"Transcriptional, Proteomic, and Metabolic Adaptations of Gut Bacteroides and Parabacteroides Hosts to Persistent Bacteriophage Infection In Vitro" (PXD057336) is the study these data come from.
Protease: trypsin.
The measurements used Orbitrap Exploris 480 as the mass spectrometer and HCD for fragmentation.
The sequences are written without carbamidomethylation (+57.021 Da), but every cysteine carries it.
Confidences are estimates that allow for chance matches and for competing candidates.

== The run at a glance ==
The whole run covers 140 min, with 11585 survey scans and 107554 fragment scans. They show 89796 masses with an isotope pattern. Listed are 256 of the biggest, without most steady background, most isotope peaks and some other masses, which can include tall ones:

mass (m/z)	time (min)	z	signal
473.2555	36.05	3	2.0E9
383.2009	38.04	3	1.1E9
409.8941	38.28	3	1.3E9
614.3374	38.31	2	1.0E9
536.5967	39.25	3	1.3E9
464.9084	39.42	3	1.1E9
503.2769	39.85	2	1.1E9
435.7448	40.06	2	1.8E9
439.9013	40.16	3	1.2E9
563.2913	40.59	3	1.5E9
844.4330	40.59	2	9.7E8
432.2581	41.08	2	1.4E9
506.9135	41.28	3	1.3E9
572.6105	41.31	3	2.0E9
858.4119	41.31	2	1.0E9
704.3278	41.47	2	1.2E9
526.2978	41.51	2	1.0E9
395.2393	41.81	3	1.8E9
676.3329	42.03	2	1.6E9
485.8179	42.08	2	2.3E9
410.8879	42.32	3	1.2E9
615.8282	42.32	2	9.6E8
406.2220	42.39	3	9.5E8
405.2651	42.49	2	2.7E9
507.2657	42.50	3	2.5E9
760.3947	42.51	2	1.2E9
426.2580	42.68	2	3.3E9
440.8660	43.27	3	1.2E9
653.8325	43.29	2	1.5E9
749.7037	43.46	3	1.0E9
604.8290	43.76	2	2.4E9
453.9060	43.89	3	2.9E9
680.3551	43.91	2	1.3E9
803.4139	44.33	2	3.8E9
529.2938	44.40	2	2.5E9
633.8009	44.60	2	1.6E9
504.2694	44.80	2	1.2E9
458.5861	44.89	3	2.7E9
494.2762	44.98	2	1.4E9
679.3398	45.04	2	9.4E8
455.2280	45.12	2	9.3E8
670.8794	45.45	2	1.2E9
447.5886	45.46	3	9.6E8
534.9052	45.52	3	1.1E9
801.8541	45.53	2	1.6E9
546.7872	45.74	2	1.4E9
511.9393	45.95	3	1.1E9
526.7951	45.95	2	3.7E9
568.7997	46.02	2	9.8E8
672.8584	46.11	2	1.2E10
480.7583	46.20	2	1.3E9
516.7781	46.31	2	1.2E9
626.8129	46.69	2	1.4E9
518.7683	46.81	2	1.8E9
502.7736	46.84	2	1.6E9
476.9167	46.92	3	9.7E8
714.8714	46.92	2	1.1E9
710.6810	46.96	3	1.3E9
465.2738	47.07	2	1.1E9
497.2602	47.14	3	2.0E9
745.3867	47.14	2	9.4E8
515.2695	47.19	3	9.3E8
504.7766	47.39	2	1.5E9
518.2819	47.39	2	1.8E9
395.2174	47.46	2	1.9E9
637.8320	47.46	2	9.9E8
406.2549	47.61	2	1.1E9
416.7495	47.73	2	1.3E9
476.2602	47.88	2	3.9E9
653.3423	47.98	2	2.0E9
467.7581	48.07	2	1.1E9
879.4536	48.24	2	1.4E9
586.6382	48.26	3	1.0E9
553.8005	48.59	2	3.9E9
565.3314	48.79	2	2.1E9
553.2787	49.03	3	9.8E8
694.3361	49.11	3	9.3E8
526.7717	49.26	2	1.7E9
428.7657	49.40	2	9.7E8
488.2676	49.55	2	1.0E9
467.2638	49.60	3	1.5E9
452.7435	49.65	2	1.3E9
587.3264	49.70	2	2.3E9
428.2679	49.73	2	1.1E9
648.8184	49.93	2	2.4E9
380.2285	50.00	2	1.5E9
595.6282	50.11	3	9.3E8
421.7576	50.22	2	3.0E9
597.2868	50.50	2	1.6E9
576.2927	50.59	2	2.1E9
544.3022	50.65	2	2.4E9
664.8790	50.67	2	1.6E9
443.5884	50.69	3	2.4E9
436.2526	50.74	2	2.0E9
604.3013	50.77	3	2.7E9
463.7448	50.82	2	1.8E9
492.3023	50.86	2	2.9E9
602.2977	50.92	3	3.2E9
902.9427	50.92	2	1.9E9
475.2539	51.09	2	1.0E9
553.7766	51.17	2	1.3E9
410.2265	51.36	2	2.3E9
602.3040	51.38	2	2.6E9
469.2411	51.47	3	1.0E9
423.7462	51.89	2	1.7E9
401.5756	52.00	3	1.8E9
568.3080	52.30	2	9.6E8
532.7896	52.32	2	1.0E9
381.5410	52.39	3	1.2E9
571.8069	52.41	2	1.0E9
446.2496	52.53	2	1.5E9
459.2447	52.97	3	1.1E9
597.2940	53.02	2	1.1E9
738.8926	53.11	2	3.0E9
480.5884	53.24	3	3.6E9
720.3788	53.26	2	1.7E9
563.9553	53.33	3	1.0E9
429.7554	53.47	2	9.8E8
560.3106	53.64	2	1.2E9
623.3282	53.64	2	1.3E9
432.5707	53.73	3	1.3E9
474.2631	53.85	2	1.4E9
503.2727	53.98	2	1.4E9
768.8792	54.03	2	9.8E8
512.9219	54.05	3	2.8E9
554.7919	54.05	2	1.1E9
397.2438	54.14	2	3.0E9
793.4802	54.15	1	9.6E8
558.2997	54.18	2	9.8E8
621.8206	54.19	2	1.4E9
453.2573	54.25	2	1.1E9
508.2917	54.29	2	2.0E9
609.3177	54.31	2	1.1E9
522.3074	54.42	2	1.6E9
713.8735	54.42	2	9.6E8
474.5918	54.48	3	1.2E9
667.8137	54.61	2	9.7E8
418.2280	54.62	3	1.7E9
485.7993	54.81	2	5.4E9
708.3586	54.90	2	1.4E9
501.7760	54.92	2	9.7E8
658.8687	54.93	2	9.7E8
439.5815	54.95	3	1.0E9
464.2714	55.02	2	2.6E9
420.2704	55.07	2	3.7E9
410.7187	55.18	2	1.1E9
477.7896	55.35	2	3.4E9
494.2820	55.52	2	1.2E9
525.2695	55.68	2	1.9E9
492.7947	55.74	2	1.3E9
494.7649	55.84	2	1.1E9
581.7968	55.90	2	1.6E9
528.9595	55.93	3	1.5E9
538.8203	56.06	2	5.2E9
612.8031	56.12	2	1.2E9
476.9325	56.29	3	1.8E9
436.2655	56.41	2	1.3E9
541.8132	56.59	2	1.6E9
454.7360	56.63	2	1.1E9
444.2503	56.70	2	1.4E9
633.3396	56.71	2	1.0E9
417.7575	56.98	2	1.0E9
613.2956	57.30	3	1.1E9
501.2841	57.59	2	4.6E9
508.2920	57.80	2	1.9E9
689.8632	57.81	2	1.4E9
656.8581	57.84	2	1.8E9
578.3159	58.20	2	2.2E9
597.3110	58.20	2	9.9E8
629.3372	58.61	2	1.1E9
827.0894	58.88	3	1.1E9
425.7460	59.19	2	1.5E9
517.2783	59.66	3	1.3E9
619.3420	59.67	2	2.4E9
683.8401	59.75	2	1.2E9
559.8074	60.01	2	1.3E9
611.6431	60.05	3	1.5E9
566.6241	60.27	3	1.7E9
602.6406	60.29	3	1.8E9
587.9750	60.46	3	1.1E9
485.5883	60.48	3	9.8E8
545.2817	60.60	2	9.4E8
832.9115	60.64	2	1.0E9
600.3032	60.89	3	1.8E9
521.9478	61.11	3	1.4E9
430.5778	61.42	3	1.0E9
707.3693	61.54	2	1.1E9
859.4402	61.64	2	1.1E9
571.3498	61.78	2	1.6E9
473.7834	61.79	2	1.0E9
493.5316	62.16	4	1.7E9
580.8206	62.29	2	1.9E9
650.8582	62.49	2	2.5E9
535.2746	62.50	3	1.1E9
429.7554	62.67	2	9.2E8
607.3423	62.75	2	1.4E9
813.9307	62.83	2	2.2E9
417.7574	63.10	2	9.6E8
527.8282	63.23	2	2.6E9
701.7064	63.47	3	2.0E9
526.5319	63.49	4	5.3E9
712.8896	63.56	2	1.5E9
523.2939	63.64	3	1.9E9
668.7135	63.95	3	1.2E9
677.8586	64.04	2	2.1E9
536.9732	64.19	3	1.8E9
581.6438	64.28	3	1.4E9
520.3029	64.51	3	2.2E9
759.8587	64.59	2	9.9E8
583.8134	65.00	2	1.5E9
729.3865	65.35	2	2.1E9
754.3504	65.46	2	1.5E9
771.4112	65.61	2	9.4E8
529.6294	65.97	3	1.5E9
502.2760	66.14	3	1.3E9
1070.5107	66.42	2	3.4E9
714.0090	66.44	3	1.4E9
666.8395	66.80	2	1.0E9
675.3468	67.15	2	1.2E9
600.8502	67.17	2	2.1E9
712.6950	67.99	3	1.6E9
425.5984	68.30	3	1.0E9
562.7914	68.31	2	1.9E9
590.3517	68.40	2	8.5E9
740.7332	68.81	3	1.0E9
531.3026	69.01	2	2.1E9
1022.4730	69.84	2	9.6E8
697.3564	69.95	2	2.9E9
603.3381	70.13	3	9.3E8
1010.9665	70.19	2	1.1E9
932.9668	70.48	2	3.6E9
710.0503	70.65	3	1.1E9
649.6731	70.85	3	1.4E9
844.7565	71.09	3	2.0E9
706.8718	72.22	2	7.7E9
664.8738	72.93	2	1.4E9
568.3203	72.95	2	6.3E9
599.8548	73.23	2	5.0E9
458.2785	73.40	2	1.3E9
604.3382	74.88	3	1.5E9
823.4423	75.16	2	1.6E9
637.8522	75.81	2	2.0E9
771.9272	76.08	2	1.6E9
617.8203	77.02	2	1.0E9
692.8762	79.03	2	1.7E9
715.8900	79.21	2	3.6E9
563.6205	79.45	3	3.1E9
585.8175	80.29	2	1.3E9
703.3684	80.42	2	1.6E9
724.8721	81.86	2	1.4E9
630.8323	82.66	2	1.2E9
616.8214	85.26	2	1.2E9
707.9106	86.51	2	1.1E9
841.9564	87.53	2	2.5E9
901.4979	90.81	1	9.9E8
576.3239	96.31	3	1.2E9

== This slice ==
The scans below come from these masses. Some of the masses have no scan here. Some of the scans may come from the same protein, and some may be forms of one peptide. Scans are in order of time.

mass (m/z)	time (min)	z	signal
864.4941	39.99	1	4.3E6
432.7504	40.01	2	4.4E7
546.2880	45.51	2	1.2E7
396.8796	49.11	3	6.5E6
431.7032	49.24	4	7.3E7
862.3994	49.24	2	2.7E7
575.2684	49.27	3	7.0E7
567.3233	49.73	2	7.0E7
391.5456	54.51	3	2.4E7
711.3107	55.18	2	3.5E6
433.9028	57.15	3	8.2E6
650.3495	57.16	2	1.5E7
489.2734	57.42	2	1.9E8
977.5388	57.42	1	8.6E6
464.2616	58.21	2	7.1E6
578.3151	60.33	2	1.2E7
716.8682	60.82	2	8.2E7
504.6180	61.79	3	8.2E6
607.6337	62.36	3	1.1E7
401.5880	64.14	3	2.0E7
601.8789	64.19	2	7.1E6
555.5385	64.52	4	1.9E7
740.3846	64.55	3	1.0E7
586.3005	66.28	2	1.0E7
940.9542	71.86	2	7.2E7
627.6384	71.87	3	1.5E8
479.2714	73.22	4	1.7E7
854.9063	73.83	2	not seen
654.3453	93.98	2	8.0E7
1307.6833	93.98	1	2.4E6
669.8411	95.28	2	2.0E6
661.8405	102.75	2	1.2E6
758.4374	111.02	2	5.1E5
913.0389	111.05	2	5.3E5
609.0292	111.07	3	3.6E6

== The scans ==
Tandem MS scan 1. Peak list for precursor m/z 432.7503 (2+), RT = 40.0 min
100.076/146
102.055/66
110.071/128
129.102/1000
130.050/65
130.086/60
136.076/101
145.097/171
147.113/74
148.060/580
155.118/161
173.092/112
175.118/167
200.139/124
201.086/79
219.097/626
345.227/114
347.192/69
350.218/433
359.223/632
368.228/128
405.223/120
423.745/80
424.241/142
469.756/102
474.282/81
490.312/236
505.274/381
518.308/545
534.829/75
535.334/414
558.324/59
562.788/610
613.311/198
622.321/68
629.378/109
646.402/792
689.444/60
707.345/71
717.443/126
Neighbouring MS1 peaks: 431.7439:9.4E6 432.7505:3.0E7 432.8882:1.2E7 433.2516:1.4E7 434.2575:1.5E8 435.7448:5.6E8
Best hit: RFTLKAE, 0.98
From: Elongation factor Ts (tsf, A0A3E4I2N3, Bacteroides intestinalis)
Identified fragments: E immonium at 102.06, y1-18 at 130.05, y1 at 148.06, KA internal at 200.14, y2-18 at 201.09, y2 at 219.10, y3 at 347.19, b6-18^2+ at 350.22, b6^2+ at 359.22, b3 at 405.22, p-18^2+ at 423.75, p-17^2+ at 424.24, a4 at 490.31, b4 at 518.31, b5-17 at 629.38, b5 at 646.40, a6 at 689.44, b6 at 717.44

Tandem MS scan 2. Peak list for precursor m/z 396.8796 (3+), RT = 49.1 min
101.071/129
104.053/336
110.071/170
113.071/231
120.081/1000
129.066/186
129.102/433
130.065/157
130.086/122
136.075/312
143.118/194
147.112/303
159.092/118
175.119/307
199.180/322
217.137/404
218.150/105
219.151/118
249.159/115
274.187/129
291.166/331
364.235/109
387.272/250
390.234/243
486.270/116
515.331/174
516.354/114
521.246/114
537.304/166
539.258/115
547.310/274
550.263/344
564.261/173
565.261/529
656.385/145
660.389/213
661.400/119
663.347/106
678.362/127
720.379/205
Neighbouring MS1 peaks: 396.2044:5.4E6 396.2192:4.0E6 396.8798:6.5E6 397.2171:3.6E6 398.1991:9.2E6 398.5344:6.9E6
Best hit: NKPEWM[Oxidation]IVR, 0.95
From: DNA-directed RNA polymerase subunit beta' (rpoC, A0A412Y7M5, Bacteroides intestinalis)
Identified fragments: M immonium at 104.05, b2-18^2+ at 113.07, W immonium at 159.09, y1 at 175.12, y2 at 274.19, y3 at 387.27, y5-64 at 656.39, y5 at 720.38
Probable co-eluting peptide: SNHVTLFVGSK (3+, m/z 396.88): y1 at 147.11, y3 at 291.17, y4 at 390.23, y5 at 537.30, b5 at 539.26

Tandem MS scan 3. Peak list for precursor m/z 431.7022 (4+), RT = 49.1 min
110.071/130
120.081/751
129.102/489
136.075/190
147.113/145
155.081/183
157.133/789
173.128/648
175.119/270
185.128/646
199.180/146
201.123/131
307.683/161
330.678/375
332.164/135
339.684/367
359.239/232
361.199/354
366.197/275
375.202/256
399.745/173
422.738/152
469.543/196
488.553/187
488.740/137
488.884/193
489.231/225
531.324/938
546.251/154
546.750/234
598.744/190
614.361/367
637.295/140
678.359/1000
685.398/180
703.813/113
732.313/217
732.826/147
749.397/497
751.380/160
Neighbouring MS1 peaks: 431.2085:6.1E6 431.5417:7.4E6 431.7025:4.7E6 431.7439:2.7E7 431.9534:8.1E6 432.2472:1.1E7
Best hit: IFGPIKDYECHCGK, 0.90
From: DNA-directed RNA polymerase subunit beta' (rpoC, A0A412Y7M5, Bacteroides intestinalis)
Identified fragments: H immonium at 110.07, F immonium at 120.08, y1-18 at 129.10, Y immonium at 136.08, y1 at 147.11, y11^3+ at 469.54, y12^3+ at 488.55, y12^3+ isotope at 488.88, y9^2+ at 598.74, y11^2+ at 703.81

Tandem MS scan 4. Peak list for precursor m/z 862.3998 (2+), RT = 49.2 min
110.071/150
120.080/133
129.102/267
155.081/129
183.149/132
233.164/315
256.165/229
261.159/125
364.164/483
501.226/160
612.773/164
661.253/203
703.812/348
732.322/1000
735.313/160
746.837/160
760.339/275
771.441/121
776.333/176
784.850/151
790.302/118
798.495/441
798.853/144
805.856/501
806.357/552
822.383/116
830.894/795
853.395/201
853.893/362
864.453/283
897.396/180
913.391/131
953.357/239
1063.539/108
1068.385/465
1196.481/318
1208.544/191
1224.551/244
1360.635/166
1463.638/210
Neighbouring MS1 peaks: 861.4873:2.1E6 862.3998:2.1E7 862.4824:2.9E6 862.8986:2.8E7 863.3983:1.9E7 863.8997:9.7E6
Best hit: IFGPIKDYECHCGK, 0.99
From: DNA-directed RNA polymerase subunit beta' (rpoC, A0A412Y7M5, Bacteroides intestinalis)
Identified fragments: H immonium at 110.07, F immonium at 120.08, y1-18 at 129.10, GP internal at 155.08, a2 at 233.16, b2 at 261.16, y3 at 364.16, y4 at 501.23, y5 at 661.25, y11^2+ at 703.81, y12^2+ at 732.32, b7 at 771.44, y6 at 790.30, y13^2+ at 805.86, y13^2+ isotope at 806.36, p-18^2+ at 853.40, p-17^2+ at 853.89, y7 at 953.36, b9 at 1063.54, y8 at 1068.39, y9 at 1196.48, b11 at 1360.64, y12 at 1463.64
Probable co-eluting peptide: GVVM[Oxidation]NPVDHPMGGGEGR (2+, m/z 862.89): b3 at 256.17, y8 at 760.34, y9 at 897.40, y12 at 1208.54

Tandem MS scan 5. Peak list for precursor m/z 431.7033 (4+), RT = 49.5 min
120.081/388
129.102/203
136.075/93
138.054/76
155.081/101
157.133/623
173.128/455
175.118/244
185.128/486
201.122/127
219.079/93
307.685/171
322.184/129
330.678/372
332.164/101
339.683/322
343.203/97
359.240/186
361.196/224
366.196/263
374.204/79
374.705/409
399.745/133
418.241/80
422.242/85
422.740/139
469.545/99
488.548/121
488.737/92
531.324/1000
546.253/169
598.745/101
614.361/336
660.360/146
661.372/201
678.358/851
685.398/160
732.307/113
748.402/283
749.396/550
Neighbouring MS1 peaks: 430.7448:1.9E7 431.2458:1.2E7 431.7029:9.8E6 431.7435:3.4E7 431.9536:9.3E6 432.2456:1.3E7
The same precursor as scan 3 and at about the same time. Recurring here: scan 3's y9^2+, y11^3+ and y12^3+.
Best hit: IFGPIKDYECHCGK, 0.60
From: DNA-directed RNA polymerase subunit beta' (rpoC, A0A412Y7M5, Bacteroides intestinalis), if the peptide is right
Identified fragments: F immonium at 120.08, y1-18 at 129.10, Y immonium at 136.08, y11^3+ at 469.55, y12^3+ at 488.55, y9^2+ at 598.75

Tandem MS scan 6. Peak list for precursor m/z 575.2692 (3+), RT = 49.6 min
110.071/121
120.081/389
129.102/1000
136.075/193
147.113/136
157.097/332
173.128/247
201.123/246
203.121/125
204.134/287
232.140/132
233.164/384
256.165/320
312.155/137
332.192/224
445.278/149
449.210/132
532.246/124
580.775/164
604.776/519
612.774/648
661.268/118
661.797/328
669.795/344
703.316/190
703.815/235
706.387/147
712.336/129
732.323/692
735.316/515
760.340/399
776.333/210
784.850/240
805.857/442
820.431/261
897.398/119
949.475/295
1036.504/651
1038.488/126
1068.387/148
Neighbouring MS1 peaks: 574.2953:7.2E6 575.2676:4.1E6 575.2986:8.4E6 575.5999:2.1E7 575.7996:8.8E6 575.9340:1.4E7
Same neutral mass as scan 4, in a different charge state and at about the same time. The peaks in common include that scan's y8, y11^2+, y12^2+ and y13^2+.
Best hit: IFGPIKDYECHCGK, 0.90
From: DNA-directed RNA polymerase subunit beta' (rpoC, A0A412Y7M5, Bacteroides intestinalis)
Identified fragments: H immonium at 110.07, F immonium at 120.08, y1-18 at 129.10, Y immonium at 136.08, y1 at 147.11, y2 at 204.13, a2 at 233.16, y11^2+ at 703.82, y12^2+ at 732.32, y13^2+ at 805.86, y8 at 1068.39
Probable co-eluting peptide: ISENNFIQGK (2+, m/z 575.30): b2 at 201.12, y3 at 332.19, y4 at 445.28, y6 at 706.39, y7 at 820.43, y8 at 949.48, y9 at 1036.50

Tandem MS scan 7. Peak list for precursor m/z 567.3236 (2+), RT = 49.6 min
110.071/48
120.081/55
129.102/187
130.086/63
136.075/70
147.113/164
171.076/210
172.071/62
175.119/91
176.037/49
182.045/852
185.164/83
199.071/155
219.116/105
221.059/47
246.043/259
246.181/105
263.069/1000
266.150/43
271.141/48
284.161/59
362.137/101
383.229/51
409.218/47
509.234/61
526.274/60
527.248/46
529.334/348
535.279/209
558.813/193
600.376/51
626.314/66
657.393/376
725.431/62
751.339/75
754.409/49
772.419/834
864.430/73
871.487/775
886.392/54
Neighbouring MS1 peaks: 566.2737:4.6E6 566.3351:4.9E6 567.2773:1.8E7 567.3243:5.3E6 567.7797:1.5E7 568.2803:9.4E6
Best hit: RLQVVESFR, 0.90
From: DNA-directed RNA polymerase subunit beta' (rpoC, A0A412Y7M5, Bacteroides intestinalis)
Identified fragments: F immonium at 120.08, y1 at 175.12, y3 at 409.22, p-17^2+ at 558.81, b6 at 725.43
Probable co-eluting peptide: DM[Oxidation]VDGAPSVVK (2+, m/z 567.28): y1 at 147.11, y2 at 246.18, b2 at 263.07, b3 at 362.14, y5 at 529.33, y6 at 600.38, y7 at 657.39, y8 at 772.42, y9 at 871.49

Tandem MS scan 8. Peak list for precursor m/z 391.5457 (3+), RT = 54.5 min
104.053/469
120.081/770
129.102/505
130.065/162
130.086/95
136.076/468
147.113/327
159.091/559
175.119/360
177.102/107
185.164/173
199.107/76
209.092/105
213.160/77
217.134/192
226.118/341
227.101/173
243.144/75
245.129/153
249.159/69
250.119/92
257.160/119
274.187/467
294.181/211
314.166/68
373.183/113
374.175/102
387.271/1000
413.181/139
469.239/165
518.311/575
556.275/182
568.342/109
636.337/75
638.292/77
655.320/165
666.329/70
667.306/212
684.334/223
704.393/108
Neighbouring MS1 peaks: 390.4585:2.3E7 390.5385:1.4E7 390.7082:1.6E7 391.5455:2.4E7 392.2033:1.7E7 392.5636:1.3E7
Compared with scan 2, this peptide measures about 16.00 Da lighter. Recurring here: that scan's y1, y2 and y3. Shifted by that mass: that scan's y5 to 704.39.
Best hit: NKPEWMIVR, 0.99
From: DNA-directed RNA polymerase subunit beta' (rpoC, A0A412Y7M5, Bacteroides intestinalis)
Identified fragments: M immonium at 104.05, W immonium at 159.09, y1 at 175.12, IV-28 internal at 185.16, PE-28 internal at 199.11, PE-18 internal at 209.09, IV internal at 213.16, b2-17 at 226.12, PE internal at 227.10, b2 at 243.14, y2-17 at 257.16, y2 at 274.19, y3 at 387.27, PEW internal at 413.18, b4 at 469.24, y4 at 518.31, b5-17 at 638.29, b5 at 655.32, y5 at 704.39

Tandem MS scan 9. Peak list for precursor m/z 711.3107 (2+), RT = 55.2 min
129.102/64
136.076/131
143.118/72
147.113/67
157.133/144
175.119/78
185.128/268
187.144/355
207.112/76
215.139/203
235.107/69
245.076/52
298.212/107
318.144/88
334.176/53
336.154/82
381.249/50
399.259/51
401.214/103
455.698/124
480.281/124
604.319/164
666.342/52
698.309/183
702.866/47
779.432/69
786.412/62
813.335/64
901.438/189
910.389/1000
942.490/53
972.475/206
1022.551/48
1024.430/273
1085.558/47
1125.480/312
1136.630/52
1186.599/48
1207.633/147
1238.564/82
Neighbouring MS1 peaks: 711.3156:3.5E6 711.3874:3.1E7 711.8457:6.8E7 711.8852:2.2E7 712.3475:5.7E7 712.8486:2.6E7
Best hit: DNQFLEDSDPNK, 0.60
From: DNA-directed RNA polymerase subunit beta' (rpoC, A0A412Y7M5, Bacteroides intestinalis), if the peptide is right
Identified fragments: y1-18 at 129.10, y1 at 147.11
Probable co-eluting peptide: ALLTNPDGSYTDR (2+, m/z 711.85): y1 at 175.12, b2 at 185.13, b3 at 298.21, b4 at 399.26, y6 at 698.31, y7 at 813.34, y8 at 910.39, y9 at 1024.43, y10 at 1125.48, y11 at 1238.56

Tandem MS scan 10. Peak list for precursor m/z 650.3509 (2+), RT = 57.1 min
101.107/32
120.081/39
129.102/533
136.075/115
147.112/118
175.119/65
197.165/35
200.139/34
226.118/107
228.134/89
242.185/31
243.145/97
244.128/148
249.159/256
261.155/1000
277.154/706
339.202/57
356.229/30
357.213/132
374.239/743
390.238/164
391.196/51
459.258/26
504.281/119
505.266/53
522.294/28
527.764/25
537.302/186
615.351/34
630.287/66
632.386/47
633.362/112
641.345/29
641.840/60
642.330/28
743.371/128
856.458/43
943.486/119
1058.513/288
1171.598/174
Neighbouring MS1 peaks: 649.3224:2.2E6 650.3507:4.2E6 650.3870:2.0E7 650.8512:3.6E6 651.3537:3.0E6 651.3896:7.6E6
Best hit: KLDSIIYYER, 0.99
From: DNA-directed RNA polymerase subunit beta' (rpoC, A0A412Y7M5, Bacteroides intestinalis)
Identified fragments: a1 at 101.11, Y immonium at 136.08, y1 at 175.12, b2 at 242.19, b3-18 at 339.20, b3 at 357.21, IIY internal at 390.24, y4 at 630.29, p-18^2+ at 641.35, p-17^2+ at 641.84, y5 at 743.37, y6 at 856.46, y7 at 943.49, y8 at 1058.51, y9 at 1171.60

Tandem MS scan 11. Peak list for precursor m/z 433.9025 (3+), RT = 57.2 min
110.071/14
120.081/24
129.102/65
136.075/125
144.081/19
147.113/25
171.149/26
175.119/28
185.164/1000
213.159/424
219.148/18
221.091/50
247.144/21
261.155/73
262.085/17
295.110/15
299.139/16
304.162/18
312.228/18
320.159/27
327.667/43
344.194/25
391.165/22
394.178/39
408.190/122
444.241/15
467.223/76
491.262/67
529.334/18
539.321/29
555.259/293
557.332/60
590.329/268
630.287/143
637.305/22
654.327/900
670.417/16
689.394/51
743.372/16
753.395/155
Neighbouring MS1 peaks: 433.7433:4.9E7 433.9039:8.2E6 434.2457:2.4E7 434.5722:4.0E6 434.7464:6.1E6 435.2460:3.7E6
The same neutral mass as scan 10, at another charge and at about the same time. Shared peaks include scan 10's y1, y4 and y5.
Best hit: KLDSIIYYER, 0.90
From: DNA-directed RNA polymerase subunit beta' (rpoC, A0A412Y7M5, Bacteroides intestinalis)
Identified fragments: Y immonium at 136.08, y1 at 175.12, y2 at 304.16, b4 at 444.24, y3 at 467.22, a5 at 529.33, b5-18 at 539.32, b5 at 557.33, y4 at 630.29, b6 at 670.42, y5 at 743.37
Probable co-eluting peptide: LVVFM[Oxidation]NK (2+, m/z 433.74): y1 at 147.11, b2 at 213.16, y2 at 261.16, b3 at 312.23, y3 at 408.19, y4 at 555.26, y5 at 654.33, y6 at 753.40

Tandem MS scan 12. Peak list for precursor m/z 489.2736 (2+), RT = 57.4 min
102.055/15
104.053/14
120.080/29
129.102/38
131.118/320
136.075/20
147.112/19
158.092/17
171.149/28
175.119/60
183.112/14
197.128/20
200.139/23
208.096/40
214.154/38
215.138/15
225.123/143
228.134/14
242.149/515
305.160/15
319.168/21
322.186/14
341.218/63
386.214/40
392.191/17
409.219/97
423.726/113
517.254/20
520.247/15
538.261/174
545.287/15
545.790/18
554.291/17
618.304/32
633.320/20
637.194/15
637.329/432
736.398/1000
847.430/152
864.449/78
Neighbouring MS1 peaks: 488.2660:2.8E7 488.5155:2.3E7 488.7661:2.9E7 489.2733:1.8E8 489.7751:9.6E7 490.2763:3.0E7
Best hit: LQVVESFR, 0.99
From: DNA-directed RNA polymerase subunit beta' (rpoC, A0A412Y7M5, Bacteroides intestinalis)
Identified fragments: E immonium at 102.06, F immonium at 120.08, y1-17 at 158.09, y1 at 175.12, QV-28 internal at 200.14, a2 at 214.15, b2-17 at 225.12, QV internal at 228.13, b2 at 242.15, y2-17 at 305.16, y5^2+ at 319.17, y2 at 322.19, b3 at 341.22, y3-17 at 392.19, y3 at 409.22, y7-18^2+ at 423.73, y4-18 at 520.25, y4 at 538.26, y5 at 637.33, y6 at 736.40, y7-17 at 847.43, y7 at 864.45

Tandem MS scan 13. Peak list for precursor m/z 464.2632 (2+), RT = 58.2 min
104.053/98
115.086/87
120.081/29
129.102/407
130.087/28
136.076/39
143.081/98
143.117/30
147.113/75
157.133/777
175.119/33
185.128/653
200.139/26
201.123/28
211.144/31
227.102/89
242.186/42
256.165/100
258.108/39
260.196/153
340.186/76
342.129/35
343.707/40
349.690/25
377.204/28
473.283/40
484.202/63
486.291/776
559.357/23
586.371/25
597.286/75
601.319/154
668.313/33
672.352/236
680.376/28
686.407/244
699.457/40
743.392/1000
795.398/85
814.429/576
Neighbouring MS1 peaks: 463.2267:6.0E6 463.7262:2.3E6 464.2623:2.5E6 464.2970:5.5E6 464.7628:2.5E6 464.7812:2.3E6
Best hit: LAAADPELK, 0.99
From: Elongation factor Ts (tsf, A0A3E4I2N3, Bacteroides intestinalis)
Identified fragments: AA-28 internal at 115.09, y1-18 at 129.10, y1-17 at 130.09, AA internal at 143.08, y1 at 147.11, a2 at 157.13, b2 at 185.13, PE internal at 227.10, y2-18 at 242.19, b3 at 256.17, AAD internal at 258.11, y2 at 260.20, PEL internal at 340.19, DPE internal at 342.13, y4 at 486.29, y5 at 601.32, y6 at 672.35, y7 at 743.39, y8 at 814.43

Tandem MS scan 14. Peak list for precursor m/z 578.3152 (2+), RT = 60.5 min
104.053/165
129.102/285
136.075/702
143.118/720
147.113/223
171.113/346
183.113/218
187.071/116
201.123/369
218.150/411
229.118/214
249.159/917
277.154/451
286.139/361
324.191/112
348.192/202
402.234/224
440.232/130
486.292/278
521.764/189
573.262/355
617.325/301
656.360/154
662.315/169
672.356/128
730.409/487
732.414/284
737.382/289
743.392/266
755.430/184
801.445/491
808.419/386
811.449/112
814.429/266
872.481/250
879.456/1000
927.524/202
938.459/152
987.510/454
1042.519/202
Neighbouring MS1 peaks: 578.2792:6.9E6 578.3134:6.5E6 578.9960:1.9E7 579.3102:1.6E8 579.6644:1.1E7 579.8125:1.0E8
Relative to scan 13, the neutral mass is about 228.10 Da heavier. Recurring here: that scan's y1, y4, y6, y7 and y8.
Best hit: EVLAAADPELK, 0.99
From: Elongation factor Ts (tsf, A0A3E4I2N3, Bacteroides intestinalis)
Identified fragments: y1-18 at 129.10, y1 at 147.11, a2 at 201.12, b2 at 229.12, b3-18 at 324.19, y4 at 486.29, y6 at 672.36, y7 at 743.39, y8 at 814.43
Probable co-eluting peptide: GLDAALNDAVAK (2+, m/z 579.31): b2 at 171.11, y2 at 218.15, b3 at 286.14, y6 at 617.33, y7 at 730.41, y8 at 801.45, y9 at 872.48, y10 at 987.51

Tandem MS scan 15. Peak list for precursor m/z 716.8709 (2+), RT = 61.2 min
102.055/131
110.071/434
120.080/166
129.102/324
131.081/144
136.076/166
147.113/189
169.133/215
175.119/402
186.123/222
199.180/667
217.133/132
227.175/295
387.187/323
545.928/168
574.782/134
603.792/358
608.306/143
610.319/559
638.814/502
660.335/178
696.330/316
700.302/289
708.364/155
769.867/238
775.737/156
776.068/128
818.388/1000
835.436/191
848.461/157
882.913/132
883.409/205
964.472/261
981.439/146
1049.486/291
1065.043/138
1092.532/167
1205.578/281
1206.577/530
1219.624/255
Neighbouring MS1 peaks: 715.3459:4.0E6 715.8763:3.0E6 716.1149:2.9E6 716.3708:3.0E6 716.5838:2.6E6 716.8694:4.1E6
Best hit: LLNQENIMDSKK, 0.99
From: Elongation factor Ts (tsf, A0A3E4I2N3, Bacteroides intestinalis)
Identified fragments: E immonium at 102.06, y1-18 at 129.10, y1 at 147.11, a2 at 199.18, b2 at 227.18, y10^2+ at 603.79, y5 at 608.31, y11^2+ at 660.34, p-17^2+ at 708.36, y7 at 835.44, y8 at 964.47, y9 at 1092.53, y10 at 1206.58

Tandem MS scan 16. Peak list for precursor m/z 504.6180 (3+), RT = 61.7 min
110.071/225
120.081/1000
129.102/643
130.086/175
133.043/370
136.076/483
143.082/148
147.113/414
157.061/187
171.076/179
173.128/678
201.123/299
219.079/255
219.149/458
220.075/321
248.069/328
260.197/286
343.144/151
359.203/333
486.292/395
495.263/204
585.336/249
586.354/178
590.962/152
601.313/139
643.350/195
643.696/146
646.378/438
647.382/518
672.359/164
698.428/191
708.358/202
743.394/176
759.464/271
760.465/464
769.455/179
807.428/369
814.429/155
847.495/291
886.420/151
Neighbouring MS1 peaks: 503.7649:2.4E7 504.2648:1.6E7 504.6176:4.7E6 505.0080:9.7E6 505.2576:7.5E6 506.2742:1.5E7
Compared with scan 14, the neutral mass is about 356.22 Da heavier. Recurring here: scan 14's y1, y4, y6, y7 and y8. Shifted by that mass: that scan's b2 to 585.34 (b5 here).
Best hit: TVREVLAAADPELK, 0.99
From: Elongation factor Ts (tsf, A0A3E4I2N3, Bacteroides intestinalis)
Identified fragments: y1-18 at 129.10, y1-17 at 130.09, y1 at 147.11, a2 at 173.13, b2 at 201.12, y2 at 260.20, y4 at 486.29, b5 at 585.34, y5 at 601.31, y6 at 672.36, y7 at 743.39, b7 at 769.46, y8 at 814.43

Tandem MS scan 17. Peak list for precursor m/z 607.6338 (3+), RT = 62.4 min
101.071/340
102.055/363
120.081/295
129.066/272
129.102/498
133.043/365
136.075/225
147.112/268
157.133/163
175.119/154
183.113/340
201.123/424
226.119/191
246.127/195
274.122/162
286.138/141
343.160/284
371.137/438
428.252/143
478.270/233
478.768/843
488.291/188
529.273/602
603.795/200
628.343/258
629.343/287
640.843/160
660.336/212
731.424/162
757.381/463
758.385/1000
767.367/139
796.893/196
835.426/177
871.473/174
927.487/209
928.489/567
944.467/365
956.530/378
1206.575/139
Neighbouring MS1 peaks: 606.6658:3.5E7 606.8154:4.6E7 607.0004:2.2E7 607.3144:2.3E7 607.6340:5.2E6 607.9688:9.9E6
Relative to scan 15, this peptide measures about 388.15 Da heavier. Recurring here: that scan's y1, y7, y10, y10^2+ and y11^2+.
Best hit: EVCLLNQENIMDSKK, 0.90
From: Elongation factor Ts (tsf, A0A3E4I2N3, Bacteroides intestinalis)
Identified fragments: Q immonium at 101.07, a1 at 102.06, y1-18 at 129.10, C(cam) immonium at 133.04, y1 at 147.11, a2 at 201.12, b3-18 at 371.14, y10^2+ at 603.80, y11^2+ at 660.34, y13^2+ at 796.89, y7 at 835.43, y10 at 1206.58
Probable co-eluting peptide: GDLGIEVPQER (2+, m/z 606.82): y1 at 175.12, b3 at 286.14, b4 at 343.16, y4 at 529.27, y5 at 628.34, y6 at 757.38, y8 at 927.49

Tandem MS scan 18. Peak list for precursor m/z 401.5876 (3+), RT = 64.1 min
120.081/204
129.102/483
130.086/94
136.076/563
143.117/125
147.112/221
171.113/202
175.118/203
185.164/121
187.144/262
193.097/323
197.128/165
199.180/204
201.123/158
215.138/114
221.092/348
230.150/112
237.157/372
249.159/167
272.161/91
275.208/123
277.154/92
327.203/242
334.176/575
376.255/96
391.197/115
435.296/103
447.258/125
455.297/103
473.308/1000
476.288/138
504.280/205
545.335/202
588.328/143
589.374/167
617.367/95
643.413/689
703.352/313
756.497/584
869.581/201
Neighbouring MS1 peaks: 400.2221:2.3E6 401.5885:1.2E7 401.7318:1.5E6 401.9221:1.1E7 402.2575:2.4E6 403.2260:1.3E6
Best hit: IGYLLGLPTKK, 0.99
From: DNA-directed RNA polymerase subunit beta' (rpoC, A0A412Y7M5, Bacteroides intestinalis)
Identified fragments: y1-18 at 129.10, y1-17 at 130.09, Y immonium at 136.08, a2 at 143.12, y1 at 147.11, b2 at 171.11, GY-28 internal at 193.10, GY internal at 221.09, TK internal at 230.15, y4^2+ at 237.16, YL-28 internal at 249.16, y2 at 275.21, YL internal at 277.15, PTK internal at 327.20, b3 at 334.18, y3 at 376.26, y8^2+ at 435.30, b4 at 447.26, y4-18 at 455.30, y4 at 473.31, y10^2+ at 545.34, a6 at 589.37, b6 at 617.37, y6 at 643.41, y7 at 756.50, y8 at 869.58

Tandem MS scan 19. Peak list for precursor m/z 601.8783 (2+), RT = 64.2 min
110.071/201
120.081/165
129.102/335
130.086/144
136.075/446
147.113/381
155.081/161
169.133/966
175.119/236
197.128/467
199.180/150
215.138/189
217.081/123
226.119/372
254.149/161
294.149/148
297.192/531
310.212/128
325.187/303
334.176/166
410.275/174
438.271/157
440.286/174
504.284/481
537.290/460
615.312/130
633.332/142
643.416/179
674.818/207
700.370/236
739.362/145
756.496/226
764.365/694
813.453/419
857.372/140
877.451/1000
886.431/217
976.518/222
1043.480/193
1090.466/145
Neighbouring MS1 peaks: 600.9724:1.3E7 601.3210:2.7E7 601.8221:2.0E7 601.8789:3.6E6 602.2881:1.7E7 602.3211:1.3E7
The same neutral mass as scan 18, at another charge and at about the same time. The peaks in common include scan 18's b3, y1, y6 and y7.
Best hit: IGYLLGLPTKK, 0.90
From: DNA-directed RNA polymerase subunit beta' (rpoC, A0A412Y7M5, Bacteroides intestinalis)
Identified fragments: y1-18 at 129.10, y1-17 at 130.09, Y immonium at 136.08, y1 at 147.11, b3 at 334.18, y6 at 643.42, y7 at 756.50
Probable co-eluting peptide: AGPVLMEPIM[Oxidation]K (2+, m/z 601.32): b3 at 226.12, y2 at 294.15, b4 at 325.19, b5 at 438.27, y4 at 504.28, y5 at 633.33, y6 at 764.37, y7 at 877.45, y8 at 976.52

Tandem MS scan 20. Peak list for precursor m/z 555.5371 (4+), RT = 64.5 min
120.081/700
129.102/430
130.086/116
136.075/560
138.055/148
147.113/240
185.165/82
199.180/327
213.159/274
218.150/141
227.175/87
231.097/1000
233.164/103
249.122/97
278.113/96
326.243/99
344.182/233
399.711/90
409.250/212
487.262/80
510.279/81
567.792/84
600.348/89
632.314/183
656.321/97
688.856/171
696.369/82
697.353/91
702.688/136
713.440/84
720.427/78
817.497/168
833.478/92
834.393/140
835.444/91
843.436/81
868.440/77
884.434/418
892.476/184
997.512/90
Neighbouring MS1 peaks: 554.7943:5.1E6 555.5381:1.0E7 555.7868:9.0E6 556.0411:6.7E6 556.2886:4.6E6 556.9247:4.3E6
Best hit: LPKDNQFLEDSDPNKFIAK, 0.99
From: DNA-directed RNA polymerase subunit beta' (rpoC, A0A412Y7M5, Bacteroides intestinalis)
Identified fragments: F immonium at 120.08, y1-18 at 129.10, y1-17 at 130.09, y1 at 147.11, y2 at 218.15, y7^2+ at 409.25, PNKF internal at 487.26, y9^2+ at 510.28, y10^2+ at 567.79, PNKFI internal at 600.35, y11^2+ at 632.31, y12^2+ at 688.86, b6 at 696.37, y18^3+ at 702.69, y7 at 817.50, b7 at 843.44

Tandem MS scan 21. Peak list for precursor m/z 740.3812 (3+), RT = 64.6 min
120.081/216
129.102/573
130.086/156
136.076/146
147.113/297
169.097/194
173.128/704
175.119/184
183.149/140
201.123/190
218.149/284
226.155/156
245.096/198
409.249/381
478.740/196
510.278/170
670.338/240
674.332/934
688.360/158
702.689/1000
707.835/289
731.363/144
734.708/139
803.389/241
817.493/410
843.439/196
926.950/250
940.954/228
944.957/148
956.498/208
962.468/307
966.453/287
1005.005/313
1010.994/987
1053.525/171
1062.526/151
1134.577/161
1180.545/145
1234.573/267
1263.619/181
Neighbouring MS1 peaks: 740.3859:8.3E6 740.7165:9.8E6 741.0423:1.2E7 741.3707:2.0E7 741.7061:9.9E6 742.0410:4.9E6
Same neutral mass as scan 20, at another charge and at about the same time. Shared peaks include that scan's b7, y1, y2, y7, y7^2+, y9^2+ and y18^3+.
Best hit: LPKDNQFLEDSDPNKFIAK, 0.99
From: DNA-directed RNA polymerase subunit beta' (rpoC, A0A412Y7M5, Bacteroides intestinalis)
Identified fragments: F immonium at 120.08, y1-18 at 129.10, y1-17 at 130.09, y1 at 147.11, a2 at 183.15, y2-17 at 201.12, y2 at 218.15, y7^2+ at 409.25, y9^2+ at 510.28, y17^3+ at 670.34, y18^3+ at 702.69, p-17^3+ at 734.71, y7 at 817.49, b7 at 843.44, y16^2+ at 940.95, b16^2+ at 944.96, y17^2+ at 1005.01, y18^2+ at 1053.53, y10 at 1134.58, y11 at 1263.62
Probable co-eluting peptide: SIPAENITSKDVYDAAVQGDK (3+, m/z 741.04): y7 at 688.36, y8 at 803.39, y9 at 966.45, y11 at 1180.55

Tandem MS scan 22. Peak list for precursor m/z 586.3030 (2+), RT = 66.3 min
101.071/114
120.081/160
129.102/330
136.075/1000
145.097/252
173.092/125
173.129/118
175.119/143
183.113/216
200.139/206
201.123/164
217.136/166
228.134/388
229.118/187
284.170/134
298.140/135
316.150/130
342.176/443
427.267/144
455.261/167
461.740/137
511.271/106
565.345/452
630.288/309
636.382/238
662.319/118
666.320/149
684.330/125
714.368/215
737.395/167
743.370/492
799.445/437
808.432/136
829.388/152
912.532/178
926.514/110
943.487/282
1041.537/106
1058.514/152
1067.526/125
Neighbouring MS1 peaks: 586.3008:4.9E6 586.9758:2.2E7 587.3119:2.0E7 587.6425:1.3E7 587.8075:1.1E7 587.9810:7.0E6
Relative to scan 11, this peptide measures about 128.09 Da lighter. Recurring here: that scan's y1, y4 and y5. Moved by the same mass: scan 11's b4 to 316.15 (b3 here).
Best hit: LDSIIYYER, 0.99
From: DNA-directed RNA polymerase subunit beta' (rpoC, A0A412Y7M5, Bacteroides intestinalis)
Identified fragments: Y immonium at 136.08, y1 at 175.12, a2 at 201.12, b2 at 229.12, b3-18 at 298.14, b3 at 316.15, y4 at 630.29, y5 at 743.37, y7 at 943.49, y8 at 1058.51
Probable co-eluting peptide: QVANEAAYLYAPLAHK (3+, m/z 586.98): b2 at 228.13, y2 at 284.17, y5 at 565.35, y6 at 636.38, b7 at 684.33, y7 at 799.45, y8 at 912.53

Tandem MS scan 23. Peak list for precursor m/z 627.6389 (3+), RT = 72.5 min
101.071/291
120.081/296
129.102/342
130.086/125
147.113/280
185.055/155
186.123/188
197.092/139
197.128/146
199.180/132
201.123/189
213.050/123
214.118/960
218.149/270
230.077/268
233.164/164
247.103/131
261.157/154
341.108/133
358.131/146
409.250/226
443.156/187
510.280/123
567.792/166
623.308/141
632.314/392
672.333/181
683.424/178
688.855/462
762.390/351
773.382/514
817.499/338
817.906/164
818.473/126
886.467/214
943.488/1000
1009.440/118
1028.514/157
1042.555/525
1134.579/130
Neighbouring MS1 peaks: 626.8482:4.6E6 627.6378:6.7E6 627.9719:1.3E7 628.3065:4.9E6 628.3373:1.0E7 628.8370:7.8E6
Against scan 20, the neutral mass is about 338.22 Da lighter. Shared peaks include that scan's y1, y2, y7, y7^2+, y9^2+, y10^2+, y11^2+ and y12^2+.
Best hit: DNQFLEDSDPNKFIAK, 0.99
From: DNA-directed RNA polymerase subunit beta' (rpoC, A0A412Y7M5, Bacteroides intestinalis)
Identified fragments: Q immonium at 101.07, F immonium at 120.08, y1-18 at 129.10, y1-17 at 130.09, y1 at 147.11, y2-17 at 201.12, b2-17 at 213.05, y2 at 218.15, b2 at 230.08, b3-17 at 341.11, b3 at 358.13, y7^2+ at 409.25, y9^2+ at 510.28, y10^2+ at 567.79, y11-18^2+ at 623.31, y11^2+ at 632.31, y12^2+ at 688.86, y13^2+ at 762.39, y7 at 817.50, y14-17^2+ at 817.91, y10 at 1134.58
Probable co-eluting peptide: VNVGLTYTFGGK (2+, m/z 628.33): b2 at 214.12, y3 at 261.16, y6 at 672.33, y7 at 773.38, y8 at 886.47, y9 at 943.49, y10 at 1042.56

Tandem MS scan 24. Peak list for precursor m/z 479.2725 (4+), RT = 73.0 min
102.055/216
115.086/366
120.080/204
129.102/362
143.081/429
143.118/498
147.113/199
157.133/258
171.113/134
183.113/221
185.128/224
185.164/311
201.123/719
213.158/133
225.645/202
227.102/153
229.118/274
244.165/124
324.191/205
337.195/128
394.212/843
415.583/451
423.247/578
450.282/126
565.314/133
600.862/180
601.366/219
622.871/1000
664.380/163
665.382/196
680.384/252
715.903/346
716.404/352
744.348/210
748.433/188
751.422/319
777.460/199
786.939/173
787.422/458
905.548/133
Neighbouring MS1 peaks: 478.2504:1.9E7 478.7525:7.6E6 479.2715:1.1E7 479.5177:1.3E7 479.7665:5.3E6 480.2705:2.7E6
Best hit: EVLAAADPELKIVDFKR, 0.90; or EVLAAADPELKVLDFKR, 0.10
More than one sequence is compatible with the scan.
From: Elongation factor Ts (tsf, A0A3E4I2N3, Bacteroides intestinalis)
Identified fragments under the best match: a1 at 102.06, AA-28 internal at 115.09, F immonium at 120.08, AA internal at 143.08, LA-28 internal at 157.13, LA internal at 185.13, VL-28 internal at 185.16, a2 at 201.12, VL internal at 213.16, y3^2+ at 225.65, PE internal at 227.10, b2 at 229.12, b3-18 at 324.19, y10^3+ at 415.58, y3 at 450.28, y4 at 565.31, y10^2+ at 622.87, y5 at 664.38, y11^2+ at 680.38, y12^2+ at 715.90, y12^2+ isotope at 716.40, y13^2+ at 751.42, y6 at 777.46, y14^2+ at 786.94, y7 at 905.55

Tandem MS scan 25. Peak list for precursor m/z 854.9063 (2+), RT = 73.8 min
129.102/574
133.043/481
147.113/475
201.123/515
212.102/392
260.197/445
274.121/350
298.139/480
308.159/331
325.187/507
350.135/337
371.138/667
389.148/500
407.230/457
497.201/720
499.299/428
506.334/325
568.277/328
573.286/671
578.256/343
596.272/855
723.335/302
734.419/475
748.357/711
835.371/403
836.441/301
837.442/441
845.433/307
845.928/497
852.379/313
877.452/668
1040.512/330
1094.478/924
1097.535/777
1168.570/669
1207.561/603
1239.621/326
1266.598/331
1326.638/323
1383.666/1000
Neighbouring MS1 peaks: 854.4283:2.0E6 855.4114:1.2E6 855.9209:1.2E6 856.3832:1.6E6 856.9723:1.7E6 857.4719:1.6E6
Against scan 17, this peptide measures about 112.08 Da lighter. Shared peaks include scan 17's y1. Moved by the same mass: scan 17's y7 to 723.34 (y6 here), y10 to 1094.48 (y9 here).
Best hit: EVCLLNQENIM[Oxidation]DSK, 0.90
From: Elongation factor Ts (tsf, A0A3E4I2N3, Bacteroides intestinalis)
Identified fragments: y1-18 at 129.10, C(cam) immonium at 133.04, y1 at 147.11, a2 at 201.12, b3-18 at 371.14, b3 at 389.15, y6 at 723.34, y7 at 852.38, y9 at 1094.48, y10 at 1207.56
Probable co-eluting peptide: NPLGSAAGYGSSFPLNR (2+, m/z 854.43): b2 at 212.10, b3 at 325.19, y4 at 499.30, y8 at 877.45, y9 at 1040.51, y10 at 1097.54, y11 at 1168.57, y13 at 1326.64, y14 at 1383.67

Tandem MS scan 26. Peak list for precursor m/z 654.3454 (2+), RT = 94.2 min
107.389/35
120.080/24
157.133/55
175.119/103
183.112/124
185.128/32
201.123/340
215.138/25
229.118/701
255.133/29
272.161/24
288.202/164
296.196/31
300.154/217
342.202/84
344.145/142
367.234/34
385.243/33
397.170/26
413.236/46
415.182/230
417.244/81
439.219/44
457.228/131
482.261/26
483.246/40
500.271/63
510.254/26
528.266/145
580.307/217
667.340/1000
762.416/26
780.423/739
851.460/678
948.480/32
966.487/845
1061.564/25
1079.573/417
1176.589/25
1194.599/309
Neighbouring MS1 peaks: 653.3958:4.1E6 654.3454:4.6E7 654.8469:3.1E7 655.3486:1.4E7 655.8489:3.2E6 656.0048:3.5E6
Best hit: LDLDALSYELR, 0.99
From: DNA-directed RNA polymerase subunit beta' (rpoC, A0A412Y7M5, Bacteroides intestinalis)
Identified fragments: AL-28 internal at 157.13, y1 at 175.12, AL internal at 185.13, a2 at 201.12, b2 at 229.12, ALS internal at 272.16, y2 at 288.20, LDA internal at 300.15, b3 at 342.20, DLD internal at 344.15, LDAL internal at 413.24, DLDA internal at 415.18, y3 at 417.24, b4-18 at 439.22, b4 at 457.23, a5 at 500.27, b5-18 at 510.25, b5 at 528.27, y4 at 580.31, y5 at 667.34, y6-18 at 762.42, y6 at 780.42, y7 at 851.46, y8-18 at 948.48, y8 at 966.49, y9-18 at 1061.56, y9 at 1079.57, y10-18 at 1176.59, y10 at 1194.60

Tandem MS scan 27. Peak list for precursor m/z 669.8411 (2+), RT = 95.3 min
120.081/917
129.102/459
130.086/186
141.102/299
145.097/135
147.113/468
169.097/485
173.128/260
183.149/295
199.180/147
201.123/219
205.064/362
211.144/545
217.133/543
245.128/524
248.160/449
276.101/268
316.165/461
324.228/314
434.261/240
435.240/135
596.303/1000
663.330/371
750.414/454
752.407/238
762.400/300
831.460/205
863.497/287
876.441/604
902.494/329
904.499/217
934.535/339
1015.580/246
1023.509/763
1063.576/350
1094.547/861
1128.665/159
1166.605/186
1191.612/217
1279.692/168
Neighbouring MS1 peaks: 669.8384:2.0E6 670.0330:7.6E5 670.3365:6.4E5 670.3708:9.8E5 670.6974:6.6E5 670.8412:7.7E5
Best hit: M[Oxidation]GAEAIYDLLAR, 0.90
From: DNA-directed RNA polymerase subunit beta' (rpoC, A0A412Y7M5, Bacteroides intestinalis)
Identified fragments: b2 at 205.06, b3 at 276.10, y6 at 750.41, y7 at 863.50, y8 at 934.54, y9 at 1063.58

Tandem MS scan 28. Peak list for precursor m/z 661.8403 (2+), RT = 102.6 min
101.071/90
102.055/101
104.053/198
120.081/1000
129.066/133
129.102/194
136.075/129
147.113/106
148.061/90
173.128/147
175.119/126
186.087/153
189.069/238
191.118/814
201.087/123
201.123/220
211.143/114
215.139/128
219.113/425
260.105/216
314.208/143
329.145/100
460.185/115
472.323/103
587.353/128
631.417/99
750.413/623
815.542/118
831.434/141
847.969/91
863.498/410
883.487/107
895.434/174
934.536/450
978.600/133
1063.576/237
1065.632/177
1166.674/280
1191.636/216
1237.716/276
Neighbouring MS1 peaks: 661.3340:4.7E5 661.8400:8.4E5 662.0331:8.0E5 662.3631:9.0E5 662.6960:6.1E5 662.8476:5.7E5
Relative to scan 27, this peptide measures about 16.00 Da lighter. The peaks in common include scan 27's y6, y7, y8 and y9. Moved by the same mass: that scan's b2 to 189.07, b3 to 260.11.
Best hit: MGAEAIYDLLAR, 0.99
From: DNA-directed RNA polymerase subunit beta' (rpoC, A0A412Y7M5, Bacteroides intestinalis)
Identified fragments: E immonium at 102.06, M immonium at 104.05, Y immonium at 136.08, y1 at 175.12, b2 at 189.07, b3 at 260.11, GAEA internal at 329.15, b5 at 460.19, y4 at 472.32, y5 at 587.35, y6 at 750.41, y7 at 863.50, y8 at 934.54, y9 at 1063.58, y11 at 1191.64
Probable co-eluting peptide: AFAGADTLATSYALATAIKK (3+, m/z 662.03): y1 at 147.11, b2 at 219.11, y6 at 631.42, y9 at 978.60, y10 at 1065.63, y11 at 1166.67, y12 at 1237.72

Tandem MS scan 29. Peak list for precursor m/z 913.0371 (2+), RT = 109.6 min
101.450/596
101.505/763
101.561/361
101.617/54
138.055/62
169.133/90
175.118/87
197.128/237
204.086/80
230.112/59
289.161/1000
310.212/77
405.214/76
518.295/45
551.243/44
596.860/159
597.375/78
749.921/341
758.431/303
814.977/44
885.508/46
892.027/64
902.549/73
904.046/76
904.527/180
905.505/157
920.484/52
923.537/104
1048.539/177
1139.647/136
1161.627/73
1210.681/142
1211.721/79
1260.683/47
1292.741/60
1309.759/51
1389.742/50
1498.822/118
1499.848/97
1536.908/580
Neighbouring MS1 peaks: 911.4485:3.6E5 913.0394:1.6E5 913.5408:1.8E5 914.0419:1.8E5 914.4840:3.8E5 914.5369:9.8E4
Best hit: PVIPPELRPLVPLDGGR, 0.90
From: DNA-directed RNA polymerase subunit beta' (rpoC, A0A412Y7M5, Bacteroides intestinalis)
Identified fragments: a2 at 169.13, y1 at 175.12, b2 at 197.13, y3 at 289.16, b3 at 310.21, y11^2+ at 596.86, b11-18^2+ at 597.38, y14-17^2+ at 749.92, y14^2+ at 758.43, y15^2+ at 814.98, b8-17 at 885.51, b8 at 902.55, p-17^2+ at 904.53, y14-17 at 1498.82, b14 at 1536.91

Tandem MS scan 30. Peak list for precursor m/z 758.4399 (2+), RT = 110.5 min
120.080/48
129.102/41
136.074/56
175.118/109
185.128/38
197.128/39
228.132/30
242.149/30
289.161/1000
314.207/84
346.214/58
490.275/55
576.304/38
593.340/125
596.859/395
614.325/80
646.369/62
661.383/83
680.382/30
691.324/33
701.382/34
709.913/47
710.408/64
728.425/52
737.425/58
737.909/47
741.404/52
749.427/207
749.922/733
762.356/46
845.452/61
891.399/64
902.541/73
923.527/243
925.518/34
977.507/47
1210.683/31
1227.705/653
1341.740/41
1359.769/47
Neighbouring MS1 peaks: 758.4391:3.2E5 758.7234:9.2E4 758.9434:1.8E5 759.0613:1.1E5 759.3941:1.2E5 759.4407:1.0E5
Against scan 29, the neutral mass is about 309.19 Da lighter. Recurring here: scan 29's y1, y3 and y11^2+. Shifted by that mass: scan 29's b8 to 593.34 (b5 here), b14 to 1227.71 (b11 here).
Best hit: PPELRPLVPLDGGR, 0.99
From: DNA-directed RNA polymerase subunit beta' (rpoC, A0A412Y7M5, Bacteroides intestinalis)
Identified fragments: y1 at 175.12, VP internal at 197.13, y3 at 289.16, b5 at 593.34, y11^2+ at 596.86, y6 at 614.33, y12^2+ at 661.38, y13^2+ at 709.91, y13^2+ isotope at 710.41, p-18^2+ at 749.43, p-17^2+ at 749.92, b8 at 902.54, y9 at 923.53, b11-17 at 1210.68, b11 at 1227.71, b13 at 1341.74

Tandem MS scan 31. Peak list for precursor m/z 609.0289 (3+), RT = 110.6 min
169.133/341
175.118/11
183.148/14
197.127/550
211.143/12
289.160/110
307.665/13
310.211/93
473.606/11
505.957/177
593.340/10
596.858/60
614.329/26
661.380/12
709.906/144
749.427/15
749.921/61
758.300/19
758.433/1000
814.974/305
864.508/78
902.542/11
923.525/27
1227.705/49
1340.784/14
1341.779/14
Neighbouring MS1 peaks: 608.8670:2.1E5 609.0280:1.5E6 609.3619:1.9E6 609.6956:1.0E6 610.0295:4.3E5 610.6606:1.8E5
Same neutral mass as scan 29, at another charge. The peaks in common include scan 29's b2, b3, b8, y1, y3, y11^2+, y14^2+ and y15^2+.
Best hit: PVIPPELRPLVPLDGGR, 0.99
From: DNA-directed RNA polymerase subunit beta' (rpoC, A0A412Y7M5, Bacteroides intestinalis)
Identified fragments: a2 at 169.13, y1 at 175.12, IP-28 internal at 183.15, b2 at 197.13, IP internal at 211.14, y3 at 289.16, y6^2+ at 307.67, b3 at 310.21, y14^3+ at 505.96, PPELR internal at 593.34, y11^2+ at 596.86, y12^2+ at 661.38, y13^2+ at 709.91, y14-18^2+ at 749.43, y14-17^2+ at 749.92, y14^2+ at 758.43, y15^2+ at 814.97, y16^2+ at 864.51, b8 at 902.54, y9 at 923.53

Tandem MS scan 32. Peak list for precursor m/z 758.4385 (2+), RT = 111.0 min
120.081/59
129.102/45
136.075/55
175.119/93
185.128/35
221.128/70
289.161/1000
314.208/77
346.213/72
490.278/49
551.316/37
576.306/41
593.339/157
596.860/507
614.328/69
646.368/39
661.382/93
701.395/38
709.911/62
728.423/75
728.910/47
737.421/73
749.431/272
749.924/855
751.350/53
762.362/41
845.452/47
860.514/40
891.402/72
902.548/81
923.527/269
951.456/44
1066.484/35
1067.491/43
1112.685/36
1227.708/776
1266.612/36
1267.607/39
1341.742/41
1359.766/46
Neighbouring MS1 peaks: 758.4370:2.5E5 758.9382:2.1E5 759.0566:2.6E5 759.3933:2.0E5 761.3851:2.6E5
Same precursor as scan 30 and at about the same time. Recurring here: scan 30's b13, y1, y3, y6, y9, y11^2+, y12^2+ and y13^2+.
Best hit: PPELRPLVPLDGGR, 0.99
From: DNA-directed RNA polymerase subunit beta' (rpoC, A0A412Y7M5, Bacteroides intestinalis)
Identified fragments: y1 at 175.12, y3 at 289.16, b5-17 at 576.31, b5 at 593.34, y11^2+ at 596.86, y6 at 614.33, y12^2+ at 661.38, y13-17^2+ at 701.40, y13^2+ at 709.91, p-18^2+ at 749.43, p-17^2+ at 749.92, b8 at 902.55, y9 at 923.53, b10 at 1112.69, b11 at 1227.71, b13 at 1341.74

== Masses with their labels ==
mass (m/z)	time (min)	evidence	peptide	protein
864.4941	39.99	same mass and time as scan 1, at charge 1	RFTLKAE	tsf
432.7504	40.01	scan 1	RFTLKAE	tsf
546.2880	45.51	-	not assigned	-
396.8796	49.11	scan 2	NKPEWM[Oxidation]IVR	rpoC
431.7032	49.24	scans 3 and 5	IFGPIKDYECHCGK	rpoC
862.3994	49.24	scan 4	IFGPIKDYECHCGK	rpoC
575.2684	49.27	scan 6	IFGPIKDYECHCGK	rpoC
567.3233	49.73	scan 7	RLQVVESFR	rpoC
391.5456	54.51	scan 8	NKPEWMIVR	rpoC
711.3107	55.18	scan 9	DNQFLEDSDPNK (uncertain)	rpoC, if the peptide is right
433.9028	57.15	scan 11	KLDSIIYYER	rpoC
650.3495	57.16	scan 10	KLDSIIYYER	rpoC
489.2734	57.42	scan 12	LQVVESFR	rpoC
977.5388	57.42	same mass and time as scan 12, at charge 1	LQVVESFR	rpoC
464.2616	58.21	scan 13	LAAADPELK	tsf
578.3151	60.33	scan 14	EVLAAADPELK	tsf
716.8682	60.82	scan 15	LLNQENIMDSKK	tsf
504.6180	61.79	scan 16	TVREVLAAADPELK	tsf
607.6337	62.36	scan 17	EVCLLNQENIMDSKK	tsf
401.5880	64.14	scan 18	IGYLLGLPTKK	rpoC
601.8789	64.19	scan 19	IGYLLGLPTKK	rpoC
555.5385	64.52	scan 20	LPKDNQFLEDSDPNKFIAK	rpoC
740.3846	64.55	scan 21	LPKDNQFLEDSDPNKFIAK	rpoC
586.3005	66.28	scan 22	LDSIIYYER	rpoC
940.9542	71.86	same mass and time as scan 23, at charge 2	DNQFLEDSDPNKFIAK	rpoC
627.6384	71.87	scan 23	DNQFLEDSDPNKFIAK	rpoC
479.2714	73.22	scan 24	EVLAAADPELKIVDFKR	tsf
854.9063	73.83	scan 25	EVCLLNQENIM[Oxidation]DSK	tsf
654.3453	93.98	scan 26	LDLDALSYELR	rpoC
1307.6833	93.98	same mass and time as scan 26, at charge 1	LDLDALSYELR	rpoC
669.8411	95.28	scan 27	M[Oxidation]GAEAIYDLLAR	rpoC
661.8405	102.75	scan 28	MGAEAIYDLLAR	rpoC
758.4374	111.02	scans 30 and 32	PPELRPLVPLDGGR	rpoC
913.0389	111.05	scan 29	PVIPPELRPLVPLDGGR	rpoC
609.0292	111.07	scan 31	PVIPPELRPLVPLDGGR	rpoC

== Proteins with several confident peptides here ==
- Scans 1, 13, 14, 15, 16, 17, 24 and 25: 8 peptides of Elongation factor Ts (tsf, A0A3E4I2N3, Bacteroides intestinalis). These scans cover residues 290-330 of its 330 residues.
- Scans 2, 3, 4, 6, 7, 8, 10, 11, 12, 18, 19, 20, 21, 22, 23, 26, 27, 28, 29, 30, 31 and 32: 13 peptides of DNA-directed RNA polymerase subunit beta' (rpoC, A0A412Y7M5, Bacteroides intestinalis). These scans cover residues 57-70, 120-139, 170-211, 229-237, 243-251 and 254-270 of its 1430 residues. Scans 5 and 9 may belong here too.